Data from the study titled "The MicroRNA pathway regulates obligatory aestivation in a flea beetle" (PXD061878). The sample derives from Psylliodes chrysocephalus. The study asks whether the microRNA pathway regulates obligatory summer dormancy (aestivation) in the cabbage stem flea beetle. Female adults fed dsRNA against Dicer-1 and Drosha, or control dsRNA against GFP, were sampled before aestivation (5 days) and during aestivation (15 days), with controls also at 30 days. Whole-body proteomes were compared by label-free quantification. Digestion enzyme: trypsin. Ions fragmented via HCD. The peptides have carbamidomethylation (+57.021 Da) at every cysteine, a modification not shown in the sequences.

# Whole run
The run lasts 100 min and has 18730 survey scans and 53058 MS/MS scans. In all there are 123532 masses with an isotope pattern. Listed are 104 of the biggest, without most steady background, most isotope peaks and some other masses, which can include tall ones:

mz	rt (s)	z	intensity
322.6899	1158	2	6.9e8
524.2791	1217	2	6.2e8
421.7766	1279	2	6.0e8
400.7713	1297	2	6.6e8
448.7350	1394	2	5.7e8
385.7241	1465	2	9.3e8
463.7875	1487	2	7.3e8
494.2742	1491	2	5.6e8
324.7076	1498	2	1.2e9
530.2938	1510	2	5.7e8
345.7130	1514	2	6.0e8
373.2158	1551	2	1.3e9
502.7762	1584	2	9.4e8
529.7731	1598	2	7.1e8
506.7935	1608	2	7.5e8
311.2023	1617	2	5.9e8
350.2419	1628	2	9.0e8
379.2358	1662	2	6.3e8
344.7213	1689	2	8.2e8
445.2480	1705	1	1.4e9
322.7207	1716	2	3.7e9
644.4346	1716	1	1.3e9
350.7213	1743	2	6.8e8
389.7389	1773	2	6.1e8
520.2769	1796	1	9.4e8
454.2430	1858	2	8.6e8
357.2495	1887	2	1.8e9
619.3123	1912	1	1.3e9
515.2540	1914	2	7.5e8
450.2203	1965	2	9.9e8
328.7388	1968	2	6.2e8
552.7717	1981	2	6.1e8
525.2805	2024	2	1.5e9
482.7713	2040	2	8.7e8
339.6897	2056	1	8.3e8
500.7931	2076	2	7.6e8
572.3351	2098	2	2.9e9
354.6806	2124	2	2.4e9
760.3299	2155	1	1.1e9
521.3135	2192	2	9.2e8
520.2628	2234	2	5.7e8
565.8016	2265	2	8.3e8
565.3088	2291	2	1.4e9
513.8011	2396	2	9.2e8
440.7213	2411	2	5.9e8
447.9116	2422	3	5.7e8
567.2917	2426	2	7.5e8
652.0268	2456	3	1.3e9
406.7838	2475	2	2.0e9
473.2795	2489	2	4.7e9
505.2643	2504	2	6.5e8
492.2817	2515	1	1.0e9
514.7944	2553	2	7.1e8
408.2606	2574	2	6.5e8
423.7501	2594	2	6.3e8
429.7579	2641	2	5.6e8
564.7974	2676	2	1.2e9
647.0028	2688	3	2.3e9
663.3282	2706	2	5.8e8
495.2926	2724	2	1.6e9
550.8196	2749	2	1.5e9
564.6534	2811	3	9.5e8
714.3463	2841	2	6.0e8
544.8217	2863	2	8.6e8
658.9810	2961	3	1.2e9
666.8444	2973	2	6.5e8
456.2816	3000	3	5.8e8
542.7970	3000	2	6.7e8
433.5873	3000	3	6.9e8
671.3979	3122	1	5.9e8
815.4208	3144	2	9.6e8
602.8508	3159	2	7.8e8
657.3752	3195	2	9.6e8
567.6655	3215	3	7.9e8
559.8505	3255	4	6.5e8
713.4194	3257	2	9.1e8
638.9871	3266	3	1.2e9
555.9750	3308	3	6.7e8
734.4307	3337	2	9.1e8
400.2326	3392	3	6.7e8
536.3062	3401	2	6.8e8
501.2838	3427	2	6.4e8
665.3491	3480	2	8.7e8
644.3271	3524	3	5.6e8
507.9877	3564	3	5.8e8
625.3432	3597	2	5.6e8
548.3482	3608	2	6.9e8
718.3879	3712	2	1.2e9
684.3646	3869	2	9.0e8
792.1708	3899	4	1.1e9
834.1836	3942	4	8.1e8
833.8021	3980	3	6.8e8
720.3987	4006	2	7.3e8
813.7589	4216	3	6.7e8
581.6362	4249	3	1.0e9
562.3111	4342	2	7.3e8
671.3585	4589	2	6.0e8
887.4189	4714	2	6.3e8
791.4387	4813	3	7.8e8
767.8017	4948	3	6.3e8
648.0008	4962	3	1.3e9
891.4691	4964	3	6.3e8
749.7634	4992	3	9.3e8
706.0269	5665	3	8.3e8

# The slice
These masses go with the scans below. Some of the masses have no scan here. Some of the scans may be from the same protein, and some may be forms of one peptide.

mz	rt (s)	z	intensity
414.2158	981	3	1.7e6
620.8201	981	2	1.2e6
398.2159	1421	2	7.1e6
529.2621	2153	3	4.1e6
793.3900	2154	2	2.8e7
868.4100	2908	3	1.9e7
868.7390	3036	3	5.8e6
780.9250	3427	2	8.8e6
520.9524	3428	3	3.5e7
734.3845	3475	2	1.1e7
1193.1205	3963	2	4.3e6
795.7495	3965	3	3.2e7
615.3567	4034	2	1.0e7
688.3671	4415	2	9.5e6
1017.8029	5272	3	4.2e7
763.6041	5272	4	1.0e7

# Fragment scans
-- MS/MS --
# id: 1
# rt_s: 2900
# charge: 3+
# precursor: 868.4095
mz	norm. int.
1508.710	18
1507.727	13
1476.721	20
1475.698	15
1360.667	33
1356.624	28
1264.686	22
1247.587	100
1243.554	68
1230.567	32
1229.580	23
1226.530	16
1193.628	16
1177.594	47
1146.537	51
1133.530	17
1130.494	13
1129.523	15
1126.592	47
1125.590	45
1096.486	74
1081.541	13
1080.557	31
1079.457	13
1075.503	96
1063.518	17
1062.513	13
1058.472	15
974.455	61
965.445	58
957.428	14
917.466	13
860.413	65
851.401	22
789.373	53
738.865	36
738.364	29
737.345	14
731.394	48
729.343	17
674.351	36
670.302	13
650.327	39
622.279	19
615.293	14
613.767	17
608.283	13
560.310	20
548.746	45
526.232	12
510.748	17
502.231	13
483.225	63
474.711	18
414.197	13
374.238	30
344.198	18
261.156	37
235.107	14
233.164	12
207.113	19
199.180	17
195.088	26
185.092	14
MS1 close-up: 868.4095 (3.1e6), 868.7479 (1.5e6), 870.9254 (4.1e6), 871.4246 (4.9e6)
Call: GHLDNISNNMFITATNADNGELNK, probability 0.99
Assigned peaks: 261.156 y2, 374.238 y3, 560.310 y5, 674.351 y6, 789.373 y7, 860.413 y8, 974.455 y9, 1075.503 y10, 1146.537 y11, 1247.587 y12, 1360.667 y13, 1507.727 y14, 195.088 b2, 650.327 b6, 851.401 b8, 965.445 b9, 483.225 b9^2, 1096.486 b10, 548.746 b10^2, 1243.554 b11, 622.279 b11^2, 1356.624 b12, 729.343 b13^2, 957.428 y9-NH3, 1058.472 y10-NH3, 1129.523 y11-NH3, 1229.580 y12-H2O, 1230.567 y12-NH3, 615.293 y12-H2O^2, 474.711 b9-NH3^2, 1079.457 b10-NH3, 1226.530 b11-NH3, 613.767 b11-NH3^2, 670.302 b12-NH3^2, 414.197 int NGEL

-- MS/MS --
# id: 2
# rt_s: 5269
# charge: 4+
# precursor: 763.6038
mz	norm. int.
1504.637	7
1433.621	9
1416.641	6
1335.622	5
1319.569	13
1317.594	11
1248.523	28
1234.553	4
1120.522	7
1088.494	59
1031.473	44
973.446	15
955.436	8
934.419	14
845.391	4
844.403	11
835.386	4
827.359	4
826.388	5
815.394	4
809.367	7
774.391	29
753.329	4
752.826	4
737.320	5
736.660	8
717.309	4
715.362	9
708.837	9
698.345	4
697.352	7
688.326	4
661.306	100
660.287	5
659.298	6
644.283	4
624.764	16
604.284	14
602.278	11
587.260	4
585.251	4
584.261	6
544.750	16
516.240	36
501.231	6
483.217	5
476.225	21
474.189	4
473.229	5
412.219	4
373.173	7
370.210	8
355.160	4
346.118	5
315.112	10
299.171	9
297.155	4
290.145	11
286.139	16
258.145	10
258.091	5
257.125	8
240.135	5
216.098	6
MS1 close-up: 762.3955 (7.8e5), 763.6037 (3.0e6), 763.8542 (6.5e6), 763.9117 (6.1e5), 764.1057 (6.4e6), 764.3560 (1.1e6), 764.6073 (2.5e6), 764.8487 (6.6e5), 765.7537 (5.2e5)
Call: DGISQTLEEFGGTVLANACGPCIGQWDR, probability 0.99
Assigned peaks: 290.145 y2, 476.225 y3, 604.284 y4, 661.306 y5, 774.391 y6, 934.419 y7, 1031.473 y8, 516.240 y8^2, 1088.494 y9, 544.750 y9^2, 1248.523 y10, 624.764 y10^2, 1319.569 y11, 660.287 y11^2, 1433.621 y12, 717.309 y12^2, 1504.637 y13, 752.826 y13^2, 809.367 y14^2, 286.139 b3, 373.173 b4, 501.231 b5, 602.278 b6, 715.362 b7, 844.403 b8, 973.446 b9, 1120.522 b10, 1234.553 b12, 587.260 y4-NH3, 644.283 y5-NH3, 355.160 b4-H2O, 483.217 b5-H2O, 584.261 b6-H2O, 585.251 b6-NH3, 697.352 b7-H2O, 826.388 b8-H2O, 955.436 b9-H2O, 1317.594 b13-H2O, 258.145 a3, 216.098 int SQ, 257.125 int ANA, 258.091 int PC, 299.171 int LAN, 315.112 int CGP, 346.118 int NAC, 370.210 int LANA, 753.329 y13^2 M+1

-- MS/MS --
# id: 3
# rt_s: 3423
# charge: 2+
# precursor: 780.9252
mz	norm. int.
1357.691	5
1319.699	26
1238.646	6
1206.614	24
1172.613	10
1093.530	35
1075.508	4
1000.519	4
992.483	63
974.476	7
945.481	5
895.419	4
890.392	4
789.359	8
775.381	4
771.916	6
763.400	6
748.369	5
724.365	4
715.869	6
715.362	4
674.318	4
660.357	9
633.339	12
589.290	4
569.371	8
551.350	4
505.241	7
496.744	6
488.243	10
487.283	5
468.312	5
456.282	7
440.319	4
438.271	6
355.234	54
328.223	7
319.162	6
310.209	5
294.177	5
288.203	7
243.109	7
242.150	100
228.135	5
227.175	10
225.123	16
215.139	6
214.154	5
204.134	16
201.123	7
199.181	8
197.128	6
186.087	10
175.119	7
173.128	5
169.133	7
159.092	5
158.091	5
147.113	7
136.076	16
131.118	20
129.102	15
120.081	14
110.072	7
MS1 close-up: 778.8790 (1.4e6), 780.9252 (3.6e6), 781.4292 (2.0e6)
Call: LQLLTPFDKWDGK, probability 0.99
Assigned peaks: 147.113 y1, 204.134 y2, 319.162 y3, 505.241 y4, 633.339 y5, 748.369 y6, 895.419 y7, 992.483 y8, 496.744 y8^2, 1093.530 y9, 1206.614 y10, 1319.699 y11, 660.357 y11^2, 242.150 b2, 355.234 b3, 468.312 b4, 569.371 b5, 129.102 y1-H2O, 974.476 y8-H2O, 1075.508 y9-H2O, 715.869 y12-NH3^2, 225.123 b2-NH3, 551.350 b5-H2O, 214.154 a2, 440.319 a4, 771.916 p-H2O^2, 197.128 int LT-H2O, 199.181 int LL-CO, 215.139 int LT, 227.175 int LL, 328.223 int LLT, 456.282 int QLLT, 789.359 int PFDKWD, 120.081 imm. F, 159.092 imm. W

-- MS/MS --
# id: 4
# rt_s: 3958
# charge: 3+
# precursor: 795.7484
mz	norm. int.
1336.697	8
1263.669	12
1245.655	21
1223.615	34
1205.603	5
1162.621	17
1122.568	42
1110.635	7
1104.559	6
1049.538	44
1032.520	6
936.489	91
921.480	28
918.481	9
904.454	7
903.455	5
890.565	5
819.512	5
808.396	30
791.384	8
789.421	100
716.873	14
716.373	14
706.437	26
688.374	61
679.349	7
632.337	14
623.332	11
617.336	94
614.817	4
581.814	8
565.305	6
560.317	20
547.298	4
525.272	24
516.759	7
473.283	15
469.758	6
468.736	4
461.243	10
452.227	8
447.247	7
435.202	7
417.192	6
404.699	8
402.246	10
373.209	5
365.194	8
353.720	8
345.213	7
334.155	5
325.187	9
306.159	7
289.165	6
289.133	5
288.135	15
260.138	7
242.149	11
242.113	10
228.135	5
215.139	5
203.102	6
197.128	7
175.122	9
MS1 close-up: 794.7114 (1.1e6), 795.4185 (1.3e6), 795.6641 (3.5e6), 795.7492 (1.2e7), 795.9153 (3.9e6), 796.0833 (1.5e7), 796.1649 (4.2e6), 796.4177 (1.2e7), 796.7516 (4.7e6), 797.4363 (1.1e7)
Call: LNHSLNELQITWFTAGSALNR, probability 0.99
Assigned peaks: 175.122 y1, 289.165 y2, 402.246 y3, 473.283 y4, 560.317 y5, 617.336 y6, 688.374 y7, 789.421 y8, 936.489 y9, 1122.568 y10, 1223.615 y11, 1336.697 y12, 228.135 b2, 365.194 b3, 452.227 b4, 565.305 b5, 679.349 b6, 808.396 b7, 404.699 b7^2, 921.480 b8, 461.243 b8^2, 1049.538 b9, 525.272 b9^2, 1162.621 b10, 581.814 b10^2, 1263.669 b11, 632.337 b11^2, 918.481 y9-H2O, 1104.559 y10-H2O, 1205.603 y11-H2O, 435.202 b4-NH3, 547.298 b5-H2O, 904.454 b8-NH3, 1032.520 b9-NH3, 516.759 b9-NH3^2, 1245.655 b11-H2O, 623.332 b11-H2O^2, 716.373 b12-H2O^2, 197.128 int IT-H2O, 215.139 int IT, 242.149 int LQ, 260.138 int TW-CO, 288.135 int TW, 306.159 int WF-CO, 334.155 int WF, 716.873 b12-H2O^2 M+1

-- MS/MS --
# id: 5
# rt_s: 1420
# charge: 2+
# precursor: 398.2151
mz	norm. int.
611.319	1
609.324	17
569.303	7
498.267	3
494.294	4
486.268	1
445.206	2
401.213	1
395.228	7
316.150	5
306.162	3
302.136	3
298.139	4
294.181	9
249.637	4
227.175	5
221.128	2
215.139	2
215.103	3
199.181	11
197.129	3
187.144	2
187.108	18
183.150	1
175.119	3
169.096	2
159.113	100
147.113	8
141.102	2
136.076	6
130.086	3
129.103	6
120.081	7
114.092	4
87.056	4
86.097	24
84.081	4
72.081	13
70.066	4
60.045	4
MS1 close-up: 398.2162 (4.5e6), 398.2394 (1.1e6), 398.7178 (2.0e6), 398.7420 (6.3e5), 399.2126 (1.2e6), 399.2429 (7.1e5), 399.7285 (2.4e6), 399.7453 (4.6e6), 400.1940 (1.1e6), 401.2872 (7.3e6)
Call: SVDVTFK, probability 0.99
Assigned peaks: 147.113 y1, 294.181 y2, 395.228 y3, 494.294 y4, 609.324 y5, 187.108 b2, 302.136 b3, 129.103 y1-H2O, 130.086 y1-NH3, 169.096 b2-H2O, 60.045 a1, 159.113 a2, 215.103 int VD, 298.139 int DVT-H2O, 316.150 int DVT, 72.081 imm. V, 84.081 imm. K-NH3, 120.081 imm. F

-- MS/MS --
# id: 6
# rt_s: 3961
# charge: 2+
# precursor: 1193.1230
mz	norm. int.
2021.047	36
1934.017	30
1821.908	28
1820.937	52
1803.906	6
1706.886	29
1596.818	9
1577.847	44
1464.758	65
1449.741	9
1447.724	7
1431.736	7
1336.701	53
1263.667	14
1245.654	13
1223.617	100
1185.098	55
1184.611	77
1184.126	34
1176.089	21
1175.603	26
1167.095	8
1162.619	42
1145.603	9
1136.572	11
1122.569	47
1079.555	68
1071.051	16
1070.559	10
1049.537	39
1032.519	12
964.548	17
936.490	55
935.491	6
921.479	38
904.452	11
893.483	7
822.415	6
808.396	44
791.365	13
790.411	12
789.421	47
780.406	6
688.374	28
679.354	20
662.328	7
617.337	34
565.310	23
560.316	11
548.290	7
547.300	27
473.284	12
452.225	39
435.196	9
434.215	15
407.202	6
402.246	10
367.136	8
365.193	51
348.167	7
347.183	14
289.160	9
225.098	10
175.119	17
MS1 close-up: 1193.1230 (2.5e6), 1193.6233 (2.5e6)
The same neutral mass as scan 4, in a different charge state and at about the same time. The peaks in common include that scan's y5, y6, y7, y8, y9, y10, y11 and y12.
Call: LNHSLNELQITWFTAGSALNR, probability 0.99
Assigned peaks: 175.119 y1, 289.160 y2, 402.246 y3, 473.284 y4, 560.316 y5, 617.337 y6, 688.374 y7, 789.421 y8, 936.490 y9, 1122.569 y10, 1223.617 y11, 1336.701 y12, 1464.758 y13, 1577.847 y14, 1706.886 y15, 1820.937 y16, 1934.017 y17, 2021.047 y18, 1079.555 y19^2, 1136.572 y20^2, 365.193 b3, 452.225 b4, 565.310 b5, 679.354 b6, 808.396 b7, 921.479 b8, 1049.537 b9, 1162.619 b10, 1263.667 b11, 1449.741 b12, 1596.818 b13, 1447.724 y13-NH3, 1803.906 y16-NH3, 1070.559 y19-H2O^2, 1071.051 y19-NH3^2, 347.183 b3-H2O, 348.167 b3-NH3, 434.215 b4-H2O, 435.196 b4-NH3, 547.300 b5-H2O, 662.328 b6-NH3, 791.365 b7-NH3, 904.452 b8-NH3, 1032.519 b9-NH3, 1145.603 b10-NH3, 1245.654 b11-H2O, 1431.736 b12-H2O, 893.483 a8, 1184.611 p-NH3^2, 225.098 int HS, 548.290 int ITWF

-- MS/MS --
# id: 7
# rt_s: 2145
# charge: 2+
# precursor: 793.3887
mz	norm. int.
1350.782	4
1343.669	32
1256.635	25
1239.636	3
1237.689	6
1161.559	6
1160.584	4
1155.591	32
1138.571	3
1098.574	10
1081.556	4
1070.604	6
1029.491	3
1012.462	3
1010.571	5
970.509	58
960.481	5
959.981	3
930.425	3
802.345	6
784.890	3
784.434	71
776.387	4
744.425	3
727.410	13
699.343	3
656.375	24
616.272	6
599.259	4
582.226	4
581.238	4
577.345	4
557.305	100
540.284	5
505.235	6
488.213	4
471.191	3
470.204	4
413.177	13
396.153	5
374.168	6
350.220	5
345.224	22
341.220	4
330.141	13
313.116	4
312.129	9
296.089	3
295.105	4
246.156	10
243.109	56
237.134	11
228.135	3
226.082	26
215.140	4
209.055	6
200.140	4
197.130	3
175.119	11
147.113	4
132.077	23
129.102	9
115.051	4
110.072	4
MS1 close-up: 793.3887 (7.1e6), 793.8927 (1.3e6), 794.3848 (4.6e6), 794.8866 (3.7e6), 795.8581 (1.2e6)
Call: NQSTGQWGAVPDVAR, probability 0.99
Assigned peaks: 175.119 y1, 246.156 y2, 345.224 y3, 557.305 y5, 656.375 y6, 727.410 y7, 784.434 y8, 970.509 y9, 1098.574 y10, 1155.591 y11, 1256.635 y12, 1343.669 y13, 243.109 b2, 330.141 b3, 488.213 b5, 616.272 b6, 802.345 b7, 540.284 y5-NH3, 1081.556 y10-NH3, 1138.571 y11-NH3, 226.082 b2-NH3, 312.129 b3-H2O, 313.116 b3-NH3, 413.177 b4-H2O, 470.204 b5-H2O, 197.130 int VP, 228.135 int GAV, 374.168 int QSTG

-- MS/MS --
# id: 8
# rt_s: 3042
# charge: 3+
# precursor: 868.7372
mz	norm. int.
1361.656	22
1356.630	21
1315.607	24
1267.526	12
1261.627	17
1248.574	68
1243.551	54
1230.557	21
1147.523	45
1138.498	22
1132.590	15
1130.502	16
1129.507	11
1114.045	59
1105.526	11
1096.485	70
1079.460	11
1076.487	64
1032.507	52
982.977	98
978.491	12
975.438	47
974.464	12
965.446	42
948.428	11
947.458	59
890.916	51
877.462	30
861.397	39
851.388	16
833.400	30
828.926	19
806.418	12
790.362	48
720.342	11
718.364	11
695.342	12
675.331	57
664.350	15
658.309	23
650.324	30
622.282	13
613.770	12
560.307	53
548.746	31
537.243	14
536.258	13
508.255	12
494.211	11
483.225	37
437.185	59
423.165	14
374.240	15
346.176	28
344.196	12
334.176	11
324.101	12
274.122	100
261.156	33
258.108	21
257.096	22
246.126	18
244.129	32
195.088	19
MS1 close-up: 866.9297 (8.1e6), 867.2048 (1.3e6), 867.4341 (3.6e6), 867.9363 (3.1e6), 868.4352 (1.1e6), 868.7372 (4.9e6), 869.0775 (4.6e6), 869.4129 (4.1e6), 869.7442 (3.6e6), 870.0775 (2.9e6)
Against scan 1, this peptide measures about 0.98 Da heavier. The peaks in common include that scan's b10, b10^2, b11, b11^2, b12, y2, y3 and y5. Moved by the same mass: that scan's y6 to 675.331, y7 to 790.362, y8 to 861.397, y9 to 975.438, y10 to 1076.487.
Call: GHLDNISNNMFITATNADN[+0.9840]GELNK, probability 0.98
Assigned peaks: 261.156 y2, 374.240 y3, 560.307 y5, 675.331 y6, 790.362 y7, 861.397 y8, 975.438 y9, 1076.487 y10, 1147.523 y11, 1248.574 y12, 1361.656 y13, 195.088 b2, 537.243 b5, 650.324 b6, 965.446 b9, 483.225 b9^2, 1096.485 b10, 548.746 b10^2, 1243.551 b11, 622.282 b11^2, 1356.630 b12, 244.129 y2-NH3, 658.309 y6-NH3, 1129.507 y11-H2O, 1130.502 y11-NH3, 1230.557 y12-H2O, 833.400 b8-H2O, 948.428 b9-NH3, 1079.460 b10-NH3, 613.770 b11-NH3^2

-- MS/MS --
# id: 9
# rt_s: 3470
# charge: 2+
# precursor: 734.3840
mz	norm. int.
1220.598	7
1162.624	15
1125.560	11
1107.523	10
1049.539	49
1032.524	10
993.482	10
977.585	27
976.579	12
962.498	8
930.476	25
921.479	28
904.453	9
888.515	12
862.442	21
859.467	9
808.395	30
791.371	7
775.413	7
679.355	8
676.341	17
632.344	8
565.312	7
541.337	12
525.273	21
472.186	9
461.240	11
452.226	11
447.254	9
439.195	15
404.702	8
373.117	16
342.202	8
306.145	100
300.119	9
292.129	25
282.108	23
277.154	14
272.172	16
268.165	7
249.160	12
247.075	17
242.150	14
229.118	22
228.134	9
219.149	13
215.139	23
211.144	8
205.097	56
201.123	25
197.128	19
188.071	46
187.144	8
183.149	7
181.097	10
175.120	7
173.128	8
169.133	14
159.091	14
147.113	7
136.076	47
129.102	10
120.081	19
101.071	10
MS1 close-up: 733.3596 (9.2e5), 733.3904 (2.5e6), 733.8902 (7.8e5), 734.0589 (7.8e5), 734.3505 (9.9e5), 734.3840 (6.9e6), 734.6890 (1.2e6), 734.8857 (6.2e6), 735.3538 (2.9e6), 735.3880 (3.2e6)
Relative to scan 4, this peptide measures about 917.47 Da lighter. Recurring here: scan 4's b7, b7^2, b8, b8^2, b9, b9^2, b10 and b11^2. Moved by the same mass: scan 4's y10 to 205.097 (y1 here), y11 to 306.145 (y2 here).
Call: LNHSLNELQITW, probability 0.99
Assigned peaks: 205.097 y1, 306.145 y2, 228.134 b2, 452.226 b4, 565.312 b5, 679.355 b6, 808.395 b7, 404.702 b7^2, 921.479 b8, 461.240 b8^2, 1049.539 b9, 525.273 b9^2, 1162.624 b10, 632.344 b11^2, 791.371 b7-NH3, 904.453 b8-NH3, 101.071 imm. Q, 159.091 imm. W

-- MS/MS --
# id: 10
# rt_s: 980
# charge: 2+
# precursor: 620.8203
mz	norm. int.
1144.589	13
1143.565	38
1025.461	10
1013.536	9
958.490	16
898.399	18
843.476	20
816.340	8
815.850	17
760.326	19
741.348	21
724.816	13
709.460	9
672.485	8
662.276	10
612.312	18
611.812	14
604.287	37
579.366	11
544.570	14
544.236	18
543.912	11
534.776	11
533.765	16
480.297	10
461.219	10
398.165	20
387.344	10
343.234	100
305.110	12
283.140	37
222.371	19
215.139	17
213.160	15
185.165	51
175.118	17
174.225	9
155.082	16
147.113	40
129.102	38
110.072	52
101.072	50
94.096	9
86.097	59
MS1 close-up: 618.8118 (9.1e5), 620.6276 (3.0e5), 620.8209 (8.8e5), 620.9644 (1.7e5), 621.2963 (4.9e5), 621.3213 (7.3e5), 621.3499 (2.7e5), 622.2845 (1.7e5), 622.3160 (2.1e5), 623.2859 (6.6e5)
Call: PGQDTYVHPVK, probability 0.99
Assigned peaks: 147.113 y1, 343.234 y3, 480.297 y4, 579.366 y5, 843.476 y7, 958.490 y8, 1143.565 y10, 155.082 b2, 283.140 b3, 398.165 b4, 662.276 b6, 898.399 b8, 129.102 y1-H2O, 534.776 y9-H2O^2, 611.812 p-H2O^2, 612.312 p-NH3^2, 101.072 imm. Q, 110.072 imm. H

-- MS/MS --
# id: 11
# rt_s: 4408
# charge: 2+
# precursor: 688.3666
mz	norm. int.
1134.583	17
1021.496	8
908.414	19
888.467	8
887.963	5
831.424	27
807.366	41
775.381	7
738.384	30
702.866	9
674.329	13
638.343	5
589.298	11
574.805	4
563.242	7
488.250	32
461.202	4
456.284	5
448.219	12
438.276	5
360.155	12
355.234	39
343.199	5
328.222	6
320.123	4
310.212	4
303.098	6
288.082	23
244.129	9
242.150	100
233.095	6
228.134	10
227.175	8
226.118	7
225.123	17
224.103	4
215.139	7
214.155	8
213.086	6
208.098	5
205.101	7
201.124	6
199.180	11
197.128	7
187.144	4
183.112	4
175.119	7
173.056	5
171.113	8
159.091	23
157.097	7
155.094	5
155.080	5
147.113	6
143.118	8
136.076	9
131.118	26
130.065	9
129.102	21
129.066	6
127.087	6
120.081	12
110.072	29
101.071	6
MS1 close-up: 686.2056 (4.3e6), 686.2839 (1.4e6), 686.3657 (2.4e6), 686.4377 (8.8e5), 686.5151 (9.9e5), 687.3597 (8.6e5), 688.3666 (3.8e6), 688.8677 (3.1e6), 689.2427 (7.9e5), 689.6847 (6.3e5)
Relative to scan 3, the neutral mass is about 185.12 Da lighter. The peaks in common include scan 3's b2 and b3. Shifted by that mass: scan 3's y4 to 320.123 (y2 here), y5 to 448.219 (y3 here), y6 to 563.242 (y4 here), y8 to 807.366 (y6 here), y9 to 908.414 (y7 here).
Call: LQLLTPFDKWD, probability 0.99
Assigned peaks: 320.123 y2, 448.219 y3, 563.242 y4, 807.366 y6, 908.414 y7, 1021.496 y8, 1134.583 y9, 242.150 b2, 355.234 b3, 225.123 b2-NH3, 214.155 a2, 310.212 int LLT-H2O, 328.222 int LLT, 360.155 int PFD, 456.284 int QLLT, 461.202 int TPFD, 488.250 int PFDK, 674.329 int PFDKW, 101.071 imm. Q, 120.081 imm. F, 159.091 imm. W

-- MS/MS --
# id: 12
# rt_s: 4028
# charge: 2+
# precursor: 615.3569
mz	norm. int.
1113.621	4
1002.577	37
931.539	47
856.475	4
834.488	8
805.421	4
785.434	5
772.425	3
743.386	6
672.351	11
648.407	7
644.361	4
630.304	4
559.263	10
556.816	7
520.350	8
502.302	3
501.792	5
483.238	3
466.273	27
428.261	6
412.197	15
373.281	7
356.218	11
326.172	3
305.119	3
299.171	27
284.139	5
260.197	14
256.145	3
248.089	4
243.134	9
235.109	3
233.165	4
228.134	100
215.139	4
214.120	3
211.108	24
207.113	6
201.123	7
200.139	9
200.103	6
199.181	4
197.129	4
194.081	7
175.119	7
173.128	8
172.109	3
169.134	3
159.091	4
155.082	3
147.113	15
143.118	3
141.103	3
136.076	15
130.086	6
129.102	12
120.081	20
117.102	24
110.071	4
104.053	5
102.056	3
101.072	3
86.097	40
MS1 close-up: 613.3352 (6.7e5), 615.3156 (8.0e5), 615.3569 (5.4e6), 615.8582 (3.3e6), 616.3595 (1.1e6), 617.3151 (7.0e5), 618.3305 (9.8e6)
Call: VQAPWQFLIK, probability 0.99
Assigned peaks: 147.113 y1, 260.197 y2, 373.281 y3, 520.350 y4, 648.407 y5, 834.488 y6, 931.539 y7, 466.273 y7^2, 1002.577 y8, 501.792 y8^2, 228.134 b2, 299.171 b3, 129.102 y1-H2O, 130.086 y1-NH3, 211.108 b2-NH3, 200.139 a2, 172.109 int QA-CO, 200.103 int QA, 256.145 int PW-CO, 284.139 int PW, 412.197 int PWQ, 483.238 int QAPW, 502.302 int QFLI, 559.263 int PWQF, 672.351 int PWQFL, 785.434 int PWQFLI, 86.097 imm. L/I, 101.072 imm. Q, 120.081 imm. F, 159.091 imm. W

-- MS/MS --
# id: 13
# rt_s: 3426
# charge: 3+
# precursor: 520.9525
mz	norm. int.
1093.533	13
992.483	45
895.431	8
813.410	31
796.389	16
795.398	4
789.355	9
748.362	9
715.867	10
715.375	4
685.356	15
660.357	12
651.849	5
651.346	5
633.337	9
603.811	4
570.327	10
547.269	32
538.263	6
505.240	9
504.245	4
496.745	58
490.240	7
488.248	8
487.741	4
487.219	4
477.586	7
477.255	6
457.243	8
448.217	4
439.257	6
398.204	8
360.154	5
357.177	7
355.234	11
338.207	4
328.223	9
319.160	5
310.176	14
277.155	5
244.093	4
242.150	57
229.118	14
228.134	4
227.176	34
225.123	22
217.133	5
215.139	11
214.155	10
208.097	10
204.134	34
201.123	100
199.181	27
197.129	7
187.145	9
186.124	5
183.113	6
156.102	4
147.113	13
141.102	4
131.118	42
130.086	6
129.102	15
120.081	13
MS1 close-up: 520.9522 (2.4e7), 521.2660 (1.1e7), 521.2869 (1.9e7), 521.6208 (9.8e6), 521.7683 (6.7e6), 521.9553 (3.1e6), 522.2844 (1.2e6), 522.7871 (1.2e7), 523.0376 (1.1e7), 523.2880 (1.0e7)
The same neutral mass as scan 3, in a different charge state and at about the same time. Shared peaks include scan 3's y4, y5, y6, y7, y8, y8^2, y9 and y11^2.
Call: LQLLTPFDKWDGK, probability 0.99
Assigned peaks: 147.113 y1, 204.134 y2, 319.160 y3, 505.240 y4, 633.337 y5, 748.362 y6, 895.431 y7, 448.217 y7^2, 992.483 y8, 496.745 y8^2, 1093.533 y9, 547.269 y9^2, 603.811 y10^2, 660.357 y11^2, 242.150 b2, 355.234 b3, 129.102 y1-H2O, 130.086 y1-NH3, 186.124 y2-H2O, 487.741 y8-H2O^2, 538.263 y9-H2O^2, 651.346 y11-H2O^2, 715.375 y12-H2O^2, 715.867 y12-NH3^2, 225.123 b2-NH3, 338.207 b3-NH3, 214.155 a2, 187.145 int LT-CO, 197.129 int LT-H2O, 199.181 int LL-CO, 215.139 int LT, 227.176 int LL, 328.223 int LLT, 360.154 int PFD, 488.248 int PFDK, 789.355 int PFDKWD, 120.081 imm. F, 651.849 y11-H2O^2 M+1

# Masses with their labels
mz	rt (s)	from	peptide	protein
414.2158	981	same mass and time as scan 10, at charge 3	PGQDTYVHPVK	Aconitate hydratase, mitochondrial (A0A9P0GMS2)
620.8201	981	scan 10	PGQDTYVHPVK	Aconitate hydratase, mitochondrial (A0A9P0GMS2)
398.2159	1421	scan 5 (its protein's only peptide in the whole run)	SVDVTFK	Uncharacterized protein (A0A9P0DFB6) (rests on one peptide)
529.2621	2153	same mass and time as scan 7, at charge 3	NQSTGQWGAVPDVAR	Aconitate hydratase, mitochondrial (A0A9P0GMS2)
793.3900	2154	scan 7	NQSTGQWGAVPDVAR	Aconitate hydratase, mitochondrial (A0A9P0GMS2)
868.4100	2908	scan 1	GHLDNISNNMFITATNADNGELNK	Aconitate hydratase, mitochondrial (A0A9P0GMS2)
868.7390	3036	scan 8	GHLDNISNNMFITATNADN[+0.9840]GELNK	Aconitate hydratase, mitochondrial (A0A9P0GMS2)
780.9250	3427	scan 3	LQLLTPFDKWDGK	Aconitate hydratase, mitochondrial (A0A9P0GMS2)
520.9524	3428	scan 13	LQLLTPFDKWDGK	Aconitate hydratase, mitochondrial (A0A9P0GMS2)
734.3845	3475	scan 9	LNHSLNELQITW	Aconitate hydratase, mitochondrial (A0A9P0GMS2)
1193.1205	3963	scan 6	LNHSLNELQITWFTAGSALNR	Aconitate hydratase, mitochondrial (A0A9P0GMS2)
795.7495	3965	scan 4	LNHSLNELQITWFTAGSALNR	Aconitate hydratase, mitochondrial (A0A9P0GMS2)
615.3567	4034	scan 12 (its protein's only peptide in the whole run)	VQAPWQFLIK	FAD dependent oxidoreductase domain-containing protein (A0A9P0CXH2) (rests on one peptide)
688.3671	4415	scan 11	LQLLTPFDKWD	Aconitate hydratase, mitochondrial (A0A9P0GMS2)
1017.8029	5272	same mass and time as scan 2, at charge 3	DGISQTLEEFGGTVLANACGPCIGQWDR	Aconitate hydratase, mitochondrial (A0A9P0GMS2)
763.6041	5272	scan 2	DGISQTLEEFGGTVLANACGPCIGQWDR	Aconitate hydratase, mitochondrial (A0A9P0GMS2)

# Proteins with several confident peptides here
- Scans 1, 2, 3, 4, 6, 7, 8, 9, 10, 11 and 13: 8 peptides of Aconitate hydratase, mitochondrial (PSYICH_LOCUS15597, A0A9P0GMS2). These scans cover residues 436-463, 545-555, 571-583, 614-637, 640-654 and 760-780 of its 786 residues.